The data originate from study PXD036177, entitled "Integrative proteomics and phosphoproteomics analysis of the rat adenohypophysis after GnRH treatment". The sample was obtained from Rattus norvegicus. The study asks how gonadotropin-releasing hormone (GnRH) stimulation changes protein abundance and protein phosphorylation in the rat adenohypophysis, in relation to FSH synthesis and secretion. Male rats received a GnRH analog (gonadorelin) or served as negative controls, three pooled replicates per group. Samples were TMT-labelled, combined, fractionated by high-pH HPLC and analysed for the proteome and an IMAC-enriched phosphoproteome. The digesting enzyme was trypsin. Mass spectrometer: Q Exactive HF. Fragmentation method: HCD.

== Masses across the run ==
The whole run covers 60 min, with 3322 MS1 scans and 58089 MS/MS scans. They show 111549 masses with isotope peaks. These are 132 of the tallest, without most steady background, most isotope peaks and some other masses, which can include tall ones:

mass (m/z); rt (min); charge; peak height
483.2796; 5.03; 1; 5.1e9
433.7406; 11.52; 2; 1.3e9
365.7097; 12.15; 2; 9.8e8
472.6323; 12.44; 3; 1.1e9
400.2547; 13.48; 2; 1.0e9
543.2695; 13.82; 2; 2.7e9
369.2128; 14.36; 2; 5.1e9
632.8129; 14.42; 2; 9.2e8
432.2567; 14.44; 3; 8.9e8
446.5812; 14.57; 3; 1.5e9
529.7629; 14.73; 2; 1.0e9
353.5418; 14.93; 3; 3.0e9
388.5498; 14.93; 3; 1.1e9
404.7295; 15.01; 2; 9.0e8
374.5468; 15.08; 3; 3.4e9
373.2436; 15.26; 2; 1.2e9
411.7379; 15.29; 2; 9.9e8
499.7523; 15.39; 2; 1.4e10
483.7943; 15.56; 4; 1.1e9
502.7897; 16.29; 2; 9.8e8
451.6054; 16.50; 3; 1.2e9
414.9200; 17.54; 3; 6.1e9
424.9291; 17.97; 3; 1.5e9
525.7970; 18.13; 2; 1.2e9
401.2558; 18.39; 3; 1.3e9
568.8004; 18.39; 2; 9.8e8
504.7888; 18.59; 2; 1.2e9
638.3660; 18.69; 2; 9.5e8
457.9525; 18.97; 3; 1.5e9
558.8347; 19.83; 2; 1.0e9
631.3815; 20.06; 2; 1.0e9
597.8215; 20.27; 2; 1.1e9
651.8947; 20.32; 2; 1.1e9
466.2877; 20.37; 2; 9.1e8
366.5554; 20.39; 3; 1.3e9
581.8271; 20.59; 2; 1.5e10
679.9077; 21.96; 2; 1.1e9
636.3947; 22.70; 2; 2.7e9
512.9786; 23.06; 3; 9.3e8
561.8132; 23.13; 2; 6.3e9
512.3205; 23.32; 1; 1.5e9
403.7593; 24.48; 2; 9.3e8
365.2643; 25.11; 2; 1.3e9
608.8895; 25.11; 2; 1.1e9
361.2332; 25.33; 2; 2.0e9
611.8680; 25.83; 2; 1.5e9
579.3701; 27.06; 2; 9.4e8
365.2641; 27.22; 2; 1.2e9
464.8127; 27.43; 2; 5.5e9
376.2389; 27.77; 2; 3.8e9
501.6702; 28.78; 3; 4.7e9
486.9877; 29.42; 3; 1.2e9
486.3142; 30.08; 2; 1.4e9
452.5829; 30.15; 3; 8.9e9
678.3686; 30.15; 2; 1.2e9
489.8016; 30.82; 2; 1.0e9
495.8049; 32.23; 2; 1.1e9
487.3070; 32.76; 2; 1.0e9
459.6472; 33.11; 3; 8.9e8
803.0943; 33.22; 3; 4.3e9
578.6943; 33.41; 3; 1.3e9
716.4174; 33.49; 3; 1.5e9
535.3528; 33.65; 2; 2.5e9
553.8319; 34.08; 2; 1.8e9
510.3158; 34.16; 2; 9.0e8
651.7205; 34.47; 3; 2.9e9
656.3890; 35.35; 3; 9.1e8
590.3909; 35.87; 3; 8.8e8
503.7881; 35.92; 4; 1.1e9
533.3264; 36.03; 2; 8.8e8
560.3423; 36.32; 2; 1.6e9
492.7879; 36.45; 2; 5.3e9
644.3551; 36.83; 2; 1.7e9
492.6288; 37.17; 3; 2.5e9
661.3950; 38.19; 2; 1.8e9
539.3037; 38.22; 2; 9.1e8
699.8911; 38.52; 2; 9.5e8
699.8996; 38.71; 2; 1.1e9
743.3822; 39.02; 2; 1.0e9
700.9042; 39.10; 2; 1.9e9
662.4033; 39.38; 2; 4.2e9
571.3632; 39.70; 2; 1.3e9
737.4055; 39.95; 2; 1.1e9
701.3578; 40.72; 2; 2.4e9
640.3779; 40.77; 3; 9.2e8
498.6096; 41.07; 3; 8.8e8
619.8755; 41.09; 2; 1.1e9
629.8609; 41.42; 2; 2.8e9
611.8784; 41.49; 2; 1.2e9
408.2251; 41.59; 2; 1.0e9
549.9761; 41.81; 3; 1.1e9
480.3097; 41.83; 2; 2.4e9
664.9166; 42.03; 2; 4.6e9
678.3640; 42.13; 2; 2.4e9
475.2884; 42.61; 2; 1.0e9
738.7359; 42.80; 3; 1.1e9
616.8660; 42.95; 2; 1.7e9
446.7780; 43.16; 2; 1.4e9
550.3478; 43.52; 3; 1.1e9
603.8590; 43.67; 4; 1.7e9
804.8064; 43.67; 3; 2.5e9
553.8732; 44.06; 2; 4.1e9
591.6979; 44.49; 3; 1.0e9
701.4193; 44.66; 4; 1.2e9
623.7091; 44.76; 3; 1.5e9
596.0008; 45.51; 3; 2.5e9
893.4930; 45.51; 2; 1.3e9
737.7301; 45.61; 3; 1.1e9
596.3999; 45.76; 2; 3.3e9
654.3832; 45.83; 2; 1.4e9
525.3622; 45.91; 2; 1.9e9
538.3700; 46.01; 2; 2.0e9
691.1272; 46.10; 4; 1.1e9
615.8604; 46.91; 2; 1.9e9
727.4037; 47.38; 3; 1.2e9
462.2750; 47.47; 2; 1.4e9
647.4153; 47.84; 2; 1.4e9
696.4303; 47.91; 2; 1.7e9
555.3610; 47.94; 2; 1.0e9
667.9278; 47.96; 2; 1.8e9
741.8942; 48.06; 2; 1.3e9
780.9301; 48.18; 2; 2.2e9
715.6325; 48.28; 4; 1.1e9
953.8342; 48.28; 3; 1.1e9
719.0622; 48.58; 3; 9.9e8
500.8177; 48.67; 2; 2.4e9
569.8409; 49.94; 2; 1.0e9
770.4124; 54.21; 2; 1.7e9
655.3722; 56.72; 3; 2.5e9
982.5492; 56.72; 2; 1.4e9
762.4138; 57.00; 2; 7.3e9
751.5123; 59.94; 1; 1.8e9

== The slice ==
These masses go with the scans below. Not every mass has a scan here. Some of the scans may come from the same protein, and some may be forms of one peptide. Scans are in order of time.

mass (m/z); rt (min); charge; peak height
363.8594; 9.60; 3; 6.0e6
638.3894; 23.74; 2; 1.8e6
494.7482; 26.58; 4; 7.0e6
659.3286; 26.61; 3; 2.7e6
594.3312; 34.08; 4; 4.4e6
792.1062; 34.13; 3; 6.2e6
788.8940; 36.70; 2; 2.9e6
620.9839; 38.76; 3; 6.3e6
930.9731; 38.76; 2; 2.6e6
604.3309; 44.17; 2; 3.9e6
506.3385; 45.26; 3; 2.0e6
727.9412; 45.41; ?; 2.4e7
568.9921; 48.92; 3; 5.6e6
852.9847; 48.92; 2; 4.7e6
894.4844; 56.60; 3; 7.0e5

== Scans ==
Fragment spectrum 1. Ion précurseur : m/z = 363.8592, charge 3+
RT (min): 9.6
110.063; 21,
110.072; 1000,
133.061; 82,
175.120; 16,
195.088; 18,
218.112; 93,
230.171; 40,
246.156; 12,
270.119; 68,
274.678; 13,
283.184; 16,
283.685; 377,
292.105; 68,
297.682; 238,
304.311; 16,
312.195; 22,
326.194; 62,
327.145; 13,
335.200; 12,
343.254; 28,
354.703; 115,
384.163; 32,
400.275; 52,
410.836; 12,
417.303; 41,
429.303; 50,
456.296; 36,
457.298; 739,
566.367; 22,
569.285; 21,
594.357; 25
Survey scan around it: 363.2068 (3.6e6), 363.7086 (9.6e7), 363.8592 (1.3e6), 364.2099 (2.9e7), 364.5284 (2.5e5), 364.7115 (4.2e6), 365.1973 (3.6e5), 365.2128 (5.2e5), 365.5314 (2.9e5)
Interpretation: not identified

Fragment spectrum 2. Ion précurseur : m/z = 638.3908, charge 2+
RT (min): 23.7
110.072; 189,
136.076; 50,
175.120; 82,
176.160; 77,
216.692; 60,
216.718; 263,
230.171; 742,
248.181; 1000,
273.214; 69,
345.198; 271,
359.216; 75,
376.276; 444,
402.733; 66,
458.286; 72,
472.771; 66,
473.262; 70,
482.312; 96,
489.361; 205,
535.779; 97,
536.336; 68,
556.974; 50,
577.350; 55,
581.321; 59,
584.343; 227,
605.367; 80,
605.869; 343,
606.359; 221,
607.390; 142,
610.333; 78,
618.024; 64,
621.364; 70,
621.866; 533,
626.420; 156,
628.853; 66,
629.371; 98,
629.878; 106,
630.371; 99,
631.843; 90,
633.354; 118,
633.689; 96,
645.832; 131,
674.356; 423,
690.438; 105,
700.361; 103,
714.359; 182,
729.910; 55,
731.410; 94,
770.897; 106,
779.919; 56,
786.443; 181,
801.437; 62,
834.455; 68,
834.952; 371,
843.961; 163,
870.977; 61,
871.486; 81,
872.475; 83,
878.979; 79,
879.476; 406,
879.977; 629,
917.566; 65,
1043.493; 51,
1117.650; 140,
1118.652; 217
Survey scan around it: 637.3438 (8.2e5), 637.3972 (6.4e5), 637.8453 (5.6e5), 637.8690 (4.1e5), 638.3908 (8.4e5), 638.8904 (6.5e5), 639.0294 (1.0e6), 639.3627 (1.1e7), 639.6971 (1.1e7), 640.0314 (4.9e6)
Interpretation: [TMT6plex]-ENISQVK[TMT6plex]
Match probability: 90%
From: Structural maintenance of chromosomes protein 5 (Smc5, A0ABK0LTW9)
Assignments: 230.171 = whole tag | 376.276 = y1 | 629.878 = precursor-NH3²⁺ | 690.438 = y4 | 359.216 = b1 | 473.262 = b2 | 917.566 = y6 | 801.437 = b5

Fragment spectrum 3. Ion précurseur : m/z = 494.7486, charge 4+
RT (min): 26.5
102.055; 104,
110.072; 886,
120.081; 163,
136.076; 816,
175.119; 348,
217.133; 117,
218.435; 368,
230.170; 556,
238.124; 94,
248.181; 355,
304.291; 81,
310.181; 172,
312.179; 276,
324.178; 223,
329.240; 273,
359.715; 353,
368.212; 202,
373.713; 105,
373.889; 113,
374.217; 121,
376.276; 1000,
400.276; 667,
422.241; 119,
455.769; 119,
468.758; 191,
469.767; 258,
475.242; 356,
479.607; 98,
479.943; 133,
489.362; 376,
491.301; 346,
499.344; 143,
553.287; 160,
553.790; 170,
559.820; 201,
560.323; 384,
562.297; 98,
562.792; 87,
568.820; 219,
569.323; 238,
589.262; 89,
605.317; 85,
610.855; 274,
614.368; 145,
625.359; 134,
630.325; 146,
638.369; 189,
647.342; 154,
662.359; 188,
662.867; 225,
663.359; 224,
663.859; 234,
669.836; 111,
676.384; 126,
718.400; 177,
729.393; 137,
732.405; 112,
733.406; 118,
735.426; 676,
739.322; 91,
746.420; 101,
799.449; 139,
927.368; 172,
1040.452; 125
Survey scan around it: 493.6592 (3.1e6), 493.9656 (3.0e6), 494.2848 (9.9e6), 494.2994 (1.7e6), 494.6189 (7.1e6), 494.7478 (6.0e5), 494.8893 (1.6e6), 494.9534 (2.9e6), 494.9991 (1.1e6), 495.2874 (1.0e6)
Interpretation: [TMT6plex]-VAVDGQHIC[Carbamidomethyl]EYYHR
Match probability: 99%
From: Galectin-9 (Lgals9, P97840)
Assignments: 110.072 = H immonium | 136.076 = Y immonium | 400.276 = b2 | 230.170 = whole tag | 475.242 = y3 | 175.119 = y1 | 312.179 = y2 | 329.240 = b1 | 468.758 = b7²⁺ | 927.368 = y6 | 614.368 = b4 | 499.344 = b3 | 799.449 = b6 | 1040.452 = y7 | 669.836 = b10²⁺ | 102.055 = E immonium | 238.124 = y3²⁺ | 739.322 = y11²⁺ | 589.262 = y8²⁺ | 605.317 = b9²⁺

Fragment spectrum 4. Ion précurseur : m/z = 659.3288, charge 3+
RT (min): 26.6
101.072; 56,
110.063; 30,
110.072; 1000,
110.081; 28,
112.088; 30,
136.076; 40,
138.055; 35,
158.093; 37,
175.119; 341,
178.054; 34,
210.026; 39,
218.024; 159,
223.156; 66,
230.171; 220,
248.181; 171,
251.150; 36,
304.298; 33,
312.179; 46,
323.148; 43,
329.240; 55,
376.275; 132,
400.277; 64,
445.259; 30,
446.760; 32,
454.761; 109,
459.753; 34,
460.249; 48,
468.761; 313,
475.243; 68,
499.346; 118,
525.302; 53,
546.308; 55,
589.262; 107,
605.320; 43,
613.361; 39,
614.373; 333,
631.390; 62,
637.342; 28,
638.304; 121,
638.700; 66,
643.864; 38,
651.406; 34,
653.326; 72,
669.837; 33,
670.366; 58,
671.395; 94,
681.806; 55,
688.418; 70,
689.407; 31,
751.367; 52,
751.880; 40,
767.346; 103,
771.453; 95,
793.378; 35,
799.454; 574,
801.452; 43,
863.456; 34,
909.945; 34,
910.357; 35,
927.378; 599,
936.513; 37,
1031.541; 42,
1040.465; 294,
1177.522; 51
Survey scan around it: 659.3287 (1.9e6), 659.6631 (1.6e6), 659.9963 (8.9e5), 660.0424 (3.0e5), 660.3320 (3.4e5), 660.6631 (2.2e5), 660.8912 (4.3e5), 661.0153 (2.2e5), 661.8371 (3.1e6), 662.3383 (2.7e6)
The same neutral mass as scan 3, at another charge and at about the same time. Shared peaks include that scan's b9²⁺, b10²⁺, y1, y2, y3, y6, y7 and y8²⁺.
Interpretation: [TMT6plex]-VAVDGQHIC[Carbamidomethyl]EYYHR
Match probability: 99%
From: Galectin-9 (Lgals9, P97840)
Assignments: 110.072 = H immonium | 927.378 = y6 | 799.454 = b6 | 175.119 = y1 | 614.373 = b4 | 468.761 = b7²⁺ | 1040.465 = y7 | 230.171 = whole tag | 638.304 = y4 | 499.346 = b3 | 589.262 = y8²⁺ | 767.346 = y5 | 771.453 = a6 | 671.395 = b5 | 653.326 = precursor-H2O³⁺ | 475.243 = y3 | 223.156 = int(HI-CO) | 400.277 = b2 | 101.072 = Q immonium | 329.240 = b1 | 681.806 = y10²⁺ | 525.302 = b8²⁺ | 751.367 = b11²⁺ | 1177.522 = y8 | 460.249 = b7-NH3²⁺ | 312.179 = y2 | 605.320 = b9²⁺ | 323.148 = int(GQH) | 136.076 = Y immonium | 158.093 = y1-NH3 | 936.513 = b7 | 251.150 = int(HI) | 910.357 = y6-NH3 | 459.753 = b7-H2O²⁺ | 669.837 = b10²⁺ | 112.088 = R-NH3 immonium

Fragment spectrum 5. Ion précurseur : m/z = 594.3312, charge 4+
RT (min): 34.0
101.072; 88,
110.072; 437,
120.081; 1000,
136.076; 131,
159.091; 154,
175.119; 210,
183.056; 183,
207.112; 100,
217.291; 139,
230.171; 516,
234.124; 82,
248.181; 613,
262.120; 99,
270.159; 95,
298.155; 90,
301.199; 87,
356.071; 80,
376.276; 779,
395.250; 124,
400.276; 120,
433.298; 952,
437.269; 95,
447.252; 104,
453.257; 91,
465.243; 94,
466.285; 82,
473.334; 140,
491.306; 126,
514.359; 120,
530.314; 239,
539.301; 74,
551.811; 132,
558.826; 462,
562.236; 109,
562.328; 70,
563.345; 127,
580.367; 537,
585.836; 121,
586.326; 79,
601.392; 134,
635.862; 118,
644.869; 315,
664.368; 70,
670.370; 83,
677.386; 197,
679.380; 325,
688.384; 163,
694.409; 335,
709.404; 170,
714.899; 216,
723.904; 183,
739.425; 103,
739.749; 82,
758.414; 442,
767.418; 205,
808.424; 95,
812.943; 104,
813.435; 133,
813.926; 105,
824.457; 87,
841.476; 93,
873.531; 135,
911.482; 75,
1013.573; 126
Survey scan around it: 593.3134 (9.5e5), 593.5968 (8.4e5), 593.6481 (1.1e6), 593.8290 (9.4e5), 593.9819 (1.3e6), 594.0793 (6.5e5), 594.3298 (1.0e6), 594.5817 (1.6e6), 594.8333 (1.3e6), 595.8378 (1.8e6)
Interpretation: [TMT6plex]-K[TMT6plex]SDAAQGATSASFNFGK[TMT6plex]
Match probability: 99%
From: Nuclear pore complex protein Nup50 (Nup50, O08587)
Assignments: 120.081 = F immonium | 433.298 = y2 | 376.276 = y1 | 580.367 = y3 | 230.171 = whole tag | 558.826 = b7²⁺ | 758.414 = b12-H2O²⁺ | 694.409 = y4 | 679.380 = b10-H2O²⁺ | 644.869 = b9²⁺ | 530.314 = b6²⁺ | 714.899 = b11-H2O²⁺ | 767.418 = b12²⁺ | 677.386 = y4-NH3 | 723.904 = b11²⁺ | 688.384 = b10²⁺ | 563.345 = y3-NH3 | 395.250 = b3²⁺ | 585.836 = b8-NH3²⁺ | 635.862 = b9-H2O²⁺ | 262.120 = int(FN) | 841.476 = y5 | 101.072 = Q immonium | 824.457 = y5-NH3 | 466.285 = b5²⁺ | 234.124 = int(FN-CO) | 911.482 = y6-NH3

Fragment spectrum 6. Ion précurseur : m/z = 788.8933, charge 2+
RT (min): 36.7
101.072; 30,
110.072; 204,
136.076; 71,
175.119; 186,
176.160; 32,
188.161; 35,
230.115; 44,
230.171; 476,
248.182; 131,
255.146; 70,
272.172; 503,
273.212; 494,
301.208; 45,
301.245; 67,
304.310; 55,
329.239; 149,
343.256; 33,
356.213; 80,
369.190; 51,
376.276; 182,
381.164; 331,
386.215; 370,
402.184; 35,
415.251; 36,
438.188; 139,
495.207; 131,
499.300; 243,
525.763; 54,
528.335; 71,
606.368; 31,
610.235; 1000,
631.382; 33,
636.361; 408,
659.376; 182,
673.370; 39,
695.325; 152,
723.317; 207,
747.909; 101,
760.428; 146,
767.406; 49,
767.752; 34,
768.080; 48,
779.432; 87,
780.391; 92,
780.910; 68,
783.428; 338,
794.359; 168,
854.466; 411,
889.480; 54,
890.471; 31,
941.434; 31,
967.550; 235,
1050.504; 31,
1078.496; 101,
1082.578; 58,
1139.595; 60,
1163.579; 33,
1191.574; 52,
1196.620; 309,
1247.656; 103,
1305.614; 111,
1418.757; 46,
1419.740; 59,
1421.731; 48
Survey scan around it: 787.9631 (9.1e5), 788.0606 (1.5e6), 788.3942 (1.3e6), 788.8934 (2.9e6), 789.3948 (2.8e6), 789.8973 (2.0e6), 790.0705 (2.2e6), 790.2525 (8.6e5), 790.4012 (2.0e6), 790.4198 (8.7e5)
Interpretation: [TMT6plex]-C[Trioxidation]GGDIAFHLNPR
Match probability: 90%
From: Galectin-9 (Lgals9, P97840) (or a close relative)
Assignments: 610.235 = b4 | 272.172 = y2 | 230.171 = whole tag | 854.466 = y7 | 636.361 = y5 | 386.215 = y3 | 783.428 = y6 | 381.164 = b1 | 1196.620 = y11 | 499.300 = y4 | 967.550 = y8 | 723.317 = b5 | 110.072 = H immonium | 175.119 = y1 | 794.359 = b6 | 695.325 = a5 | 438.188 = b2 | 495.207 = b3 | 1305.614 = b10 | 1078.496 = b8 | 255.146 = y2-NH3 | 1139.595 = y10 | 1082.578 = y9 | 1191.574 = b9 | 369.190 = y3-NH3 | 1163.579 = a9 | 941.434 = b7

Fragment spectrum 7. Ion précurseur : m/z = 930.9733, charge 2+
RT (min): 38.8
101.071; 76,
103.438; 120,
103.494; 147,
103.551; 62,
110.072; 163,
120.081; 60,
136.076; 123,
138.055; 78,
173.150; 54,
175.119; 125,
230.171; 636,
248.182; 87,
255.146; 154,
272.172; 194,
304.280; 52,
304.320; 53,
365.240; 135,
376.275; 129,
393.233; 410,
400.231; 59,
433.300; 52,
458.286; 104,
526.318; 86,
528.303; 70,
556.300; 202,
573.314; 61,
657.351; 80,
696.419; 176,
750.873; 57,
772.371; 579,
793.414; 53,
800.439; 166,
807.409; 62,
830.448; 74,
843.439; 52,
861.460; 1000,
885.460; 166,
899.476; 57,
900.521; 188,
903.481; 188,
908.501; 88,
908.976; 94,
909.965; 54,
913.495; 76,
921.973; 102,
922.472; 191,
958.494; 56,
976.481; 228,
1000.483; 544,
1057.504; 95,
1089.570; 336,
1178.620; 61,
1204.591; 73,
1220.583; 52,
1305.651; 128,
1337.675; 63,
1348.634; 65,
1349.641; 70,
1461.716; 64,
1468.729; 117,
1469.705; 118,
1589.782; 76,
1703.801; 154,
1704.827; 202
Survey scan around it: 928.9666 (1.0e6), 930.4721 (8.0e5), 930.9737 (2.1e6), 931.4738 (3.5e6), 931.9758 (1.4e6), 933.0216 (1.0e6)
Interpretation: [TMT6plex]-YYTDLN[Deamidated]GYQIQPR
Match probability: 99%
From: Alpha-mannosidase 2 (Man2a1, P28494)
Assignments: 861.460 = y7 | 230.171 = whole tag | 772.371 = b4 | 1000.483 = b6 | 393.233 = b1 | 1089.570 = y9 | 976.481 = y8 | 556.300 = b2 | 272.172 = y2 | 922.472 = precursor-NH3²⁺ | 885.460 = b5 | 255.146 = y2-NH3 | 365.240 = a1 | 1305.651 = y11 | 175.119 = y1 | 136.076 = Y immonium | 1468.729 = y12 | 921.973 = precursor-H2O²⁺ | 1057.504 = b7 | 657.351 = b3 | 1589.782 = b11 | 101.071 = Q immonium | 1204.591 = y10 | 1349.641 = b9 iso1 | 528.303 = a2 | 1348.634 = b9 | 1461.716 = b10 | 400.231 = y3 | 1220.583 = b8

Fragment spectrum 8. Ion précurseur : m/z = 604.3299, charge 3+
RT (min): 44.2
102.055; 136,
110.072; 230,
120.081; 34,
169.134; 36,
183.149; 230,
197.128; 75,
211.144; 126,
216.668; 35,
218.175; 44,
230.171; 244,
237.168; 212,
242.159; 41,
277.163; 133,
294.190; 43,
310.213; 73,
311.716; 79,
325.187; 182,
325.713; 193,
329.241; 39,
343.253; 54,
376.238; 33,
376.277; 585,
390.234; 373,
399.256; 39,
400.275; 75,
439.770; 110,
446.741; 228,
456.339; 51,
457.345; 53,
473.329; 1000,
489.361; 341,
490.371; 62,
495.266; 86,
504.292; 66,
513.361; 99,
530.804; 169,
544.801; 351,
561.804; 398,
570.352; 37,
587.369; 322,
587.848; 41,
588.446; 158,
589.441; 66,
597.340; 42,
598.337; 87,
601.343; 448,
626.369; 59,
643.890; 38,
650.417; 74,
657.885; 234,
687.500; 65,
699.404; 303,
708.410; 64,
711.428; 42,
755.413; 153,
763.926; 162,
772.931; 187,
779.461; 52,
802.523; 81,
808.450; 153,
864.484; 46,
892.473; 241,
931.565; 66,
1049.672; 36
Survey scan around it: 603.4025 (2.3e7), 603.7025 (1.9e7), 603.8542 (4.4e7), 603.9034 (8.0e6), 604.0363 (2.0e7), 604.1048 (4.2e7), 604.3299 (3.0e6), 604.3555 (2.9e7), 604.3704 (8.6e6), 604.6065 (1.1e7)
Interpretation: unknown

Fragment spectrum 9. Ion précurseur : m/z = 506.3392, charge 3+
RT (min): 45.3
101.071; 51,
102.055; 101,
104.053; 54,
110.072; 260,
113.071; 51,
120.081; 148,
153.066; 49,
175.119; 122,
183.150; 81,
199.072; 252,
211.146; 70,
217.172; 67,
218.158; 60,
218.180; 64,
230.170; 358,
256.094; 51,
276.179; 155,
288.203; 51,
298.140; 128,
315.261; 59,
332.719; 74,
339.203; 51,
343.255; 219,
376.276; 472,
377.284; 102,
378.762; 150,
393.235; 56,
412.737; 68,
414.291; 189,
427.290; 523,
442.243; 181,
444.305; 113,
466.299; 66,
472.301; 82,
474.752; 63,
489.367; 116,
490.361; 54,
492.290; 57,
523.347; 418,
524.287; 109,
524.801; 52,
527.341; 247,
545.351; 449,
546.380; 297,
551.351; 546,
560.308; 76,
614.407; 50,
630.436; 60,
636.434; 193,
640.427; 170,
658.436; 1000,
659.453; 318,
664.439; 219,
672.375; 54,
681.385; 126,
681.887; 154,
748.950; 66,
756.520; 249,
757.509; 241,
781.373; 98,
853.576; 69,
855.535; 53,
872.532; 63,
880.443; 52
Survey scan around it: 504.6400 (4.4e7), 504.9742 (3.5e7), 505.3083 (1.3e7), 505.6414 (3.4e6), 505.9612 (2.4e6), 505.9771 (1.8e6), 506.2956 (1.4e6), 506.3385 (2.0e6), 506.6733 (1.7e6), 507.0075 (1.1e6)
Interpretation: [TMT6plex]-LAHLPPLGLK[TMT6plex]
Match probability: 99%
From: Alpha-mannosidase 2 (Man2a1, P28494)
Assignments: 551.351 = b3 | 427.290 = y6²⁺ | 376.276 = y1 | 230.170 = whole tag | 546.380 = y3 | 110.072 = H immonium | 756.520 = y5 | 664.439 = b4 | 343.255 = b1 | 414.291 = b2 | 276.179 = b3²⁺ | 378.762 = y5²⁺ | 489.367 = y2 | 183.150 = int(LP-CO) | 332.719 = b4²⁺ | 211.146 = int(LP) | 853.576 = y6 | 315.261 = a1

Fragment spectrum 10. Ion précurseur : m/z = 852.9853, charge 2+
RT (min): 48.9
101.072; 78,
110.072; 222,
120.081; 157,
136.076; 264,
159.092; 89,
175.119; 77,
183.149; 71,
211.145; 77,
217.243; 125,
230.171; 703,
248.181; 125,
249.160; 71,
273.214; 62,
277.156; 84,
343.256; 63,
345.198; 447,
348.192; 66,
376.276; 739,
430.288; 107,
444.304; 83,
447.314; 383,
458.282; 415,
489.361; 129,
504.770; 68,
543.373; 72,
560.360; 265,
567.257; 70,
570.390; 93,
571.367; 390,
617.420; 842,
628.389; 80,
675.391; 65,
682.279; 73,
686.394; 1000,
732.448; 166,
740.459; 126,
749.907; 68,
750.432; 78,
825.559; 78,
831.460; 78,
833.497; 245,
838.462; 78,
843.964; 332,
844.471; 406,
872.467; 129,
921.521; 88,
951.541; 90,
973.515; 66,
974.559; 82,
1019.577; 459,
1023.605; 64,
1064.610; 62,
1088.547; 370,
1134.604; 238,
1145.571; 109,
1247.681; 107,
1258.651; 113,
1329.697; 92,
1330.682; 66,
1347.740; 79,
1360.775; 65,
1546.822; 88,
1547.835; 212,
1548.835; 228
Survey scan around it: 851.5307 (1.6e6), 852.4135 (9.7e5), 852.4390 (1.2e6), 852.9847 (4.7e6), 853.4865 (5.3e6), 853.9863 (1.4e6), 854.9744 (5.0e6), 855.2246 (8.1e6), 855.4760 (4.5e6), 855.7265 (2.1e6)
Interpretation: [TMT6plex]-DLIDWTDGIAK[TMT6plex]
Match probability: 99%
From: RAB guanine nucleotide exchange factor 1 (Rabgef1, A0A8I6ABA8)
Assignments: 686.394 = b4 | 617.420 = y4 | 376.276 = y1 | 230.171 = whole tag | 1019.577 = y7 | 345.198 = b1 | 458.282 = b2 | 844.471 = precursor-NH3²⁺ | 571.367 = b3 | 447.314 = y2 | 1088.547 = b7 | 833.497 = y6 | 1134.604 = y8 | 732.448 = y5 | 872.467 = b5 | 1258.651 = b9 | 1145.571 = b8 | 1247.681 = y9 | 430.288 = a2 | 1329.697 = b10 | 159.092 = W immonium | 543.373 = a3 | 973.515 = b6 | 1360.775 = y10

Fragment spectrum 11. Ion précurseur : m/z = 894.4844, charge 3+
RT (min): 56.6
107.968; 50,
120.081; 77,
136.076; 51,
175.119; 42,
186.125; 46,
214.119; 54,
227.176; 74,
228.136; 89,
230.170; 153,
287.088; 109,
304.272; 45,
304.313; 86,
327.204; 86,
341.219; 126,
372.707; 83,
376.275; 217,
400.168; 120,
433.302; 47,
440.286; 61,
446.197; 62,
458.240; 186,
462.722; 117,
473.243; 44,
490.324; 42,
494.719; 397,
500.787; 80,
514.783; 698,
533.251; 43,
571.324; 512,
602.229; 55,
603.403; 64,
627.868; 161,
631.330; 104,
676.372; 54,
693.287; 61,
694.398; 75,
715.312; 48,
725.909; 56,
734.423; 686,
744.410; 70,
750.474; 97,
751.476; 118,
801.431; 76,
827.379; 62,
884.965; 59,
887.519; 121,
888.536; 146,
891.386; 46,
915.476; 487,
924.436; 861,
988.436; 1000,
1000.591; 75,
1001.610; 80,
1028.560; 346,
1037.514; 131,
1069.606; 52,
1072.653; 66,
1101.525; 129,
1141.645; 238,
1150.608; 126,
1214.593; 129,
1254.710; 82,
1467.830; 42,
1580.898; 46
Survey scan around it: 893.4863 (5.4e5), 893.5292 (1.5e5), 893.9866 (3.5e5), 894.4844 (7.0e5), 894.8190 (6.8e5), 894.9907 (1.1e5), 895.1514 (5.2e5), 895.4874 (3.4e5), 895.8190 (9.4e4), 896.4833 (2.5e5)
Interpretation: [TMT6plex]-ADTNLGNILLNVLIPPNM[Oxidation]PC[Carbamidomethyl]TR
Match probability: 99%
From: Nuclear pore complex protein Nup50 (Nup50, O08587)
Assignments: 988.436 = y8 | 924.436 = y8-CH4SO | 915.476 = b7 | 494.719 = y8²⁺ | 1028.560 = b8 | 1141.645 = b9 | 230.170 = whole tag | 1101.525 = y9 | 1214.593 = y10 | 1150.608 = y10-CH4SO | 341.219 = int(NIL) | 462.722 = y8-CH4SO²⁺ | 631.330 = b4 | 327.204 = int(LNV) | 1254.710 = b10 | 801.431 = b6 | 744.410 = b5 | 446.197 = y7²⁺ | 440.286 = int(LLNV) | 1580.898 = b13 | 891.386 = y7 | 533.251 = y4 | 175.119 = y1 | 1467.830 = b12

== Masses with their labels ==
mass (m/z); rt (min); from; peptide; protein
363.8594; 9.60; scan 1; no label; -
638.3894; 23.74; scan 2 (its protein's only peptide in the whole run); [TMT6plex]-ENISQVK[TMT6plex]; Smc5 (rests on one peptide)
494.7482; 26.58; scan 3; [TMT6plex]-VAVDGQHIC[Carbamidomethyl]EYYHR; Lgals9
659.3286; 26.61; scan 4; [TMT6plex]-VAVDGQHIC[Carbamidomethyl]EYYHR; Lgals9
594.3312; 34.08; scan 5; [TMT6plex]-K[TMT6plex]SDAAQGATSASFNFGK[TMT6plex]; Nup50
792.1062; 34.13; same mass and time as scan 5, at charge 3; [TMT6plex]-K[TMT6plex]SDAAQGATSASFNFGK[TMT6plex]; Nup50
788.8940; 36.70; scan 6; [TMT6plex]-C[Trioxidation]GGDIAFHLNPR; Lgals9 (or a close relative)
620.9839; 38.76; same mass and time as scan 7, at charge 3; [TMT6plex]-YYTDLN[Deamidated]GYQIQPR; Man2a1
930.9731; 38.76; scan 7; [TMT6plex]-YYTDLN[Deamidated]GYQIQPR; Man2a1
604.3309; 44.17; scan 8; no label; -
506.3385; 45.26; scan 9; [TMT6plex]-LAHLPPLGLK[TMT6plex]; Man2a1
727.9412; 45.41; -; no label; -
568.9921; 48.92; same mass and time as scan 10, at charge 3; [TMT6plex]-DLIDWTDGIAK[TMT6plex]; Rabgef1
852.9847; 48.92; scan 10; [TMT6plex]-DLIDWTDGIAK[TMT6plex]; Rabgef1
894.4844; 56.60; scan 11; [TMT6plex]-ADTNLGNILLNVLIPPNM[Oxidation]PC[Carbamidomethyl]TR; Nup50

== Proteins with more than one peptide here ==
- Scans 3, 4 and 6: 2 peptides of Galectin-9 (Lgals9, P97840). These scans cover residues 259-270 and 318-331 of its 354 residues. 1 of the peptides could also come from a close relative.
- Scans 5 and 11: 2 peptides of Nuclear pore complex protein Nup50 (Nup50, O08587). These scans cover residues 258-274 and 396-417 of its 467 residues.
- Scans 7 and 9: 2 peptides of Alpha-mannosidase 2 (Man2a1, P28494). These scans cover residues 707-716 and 893-905 of its 1148 residues.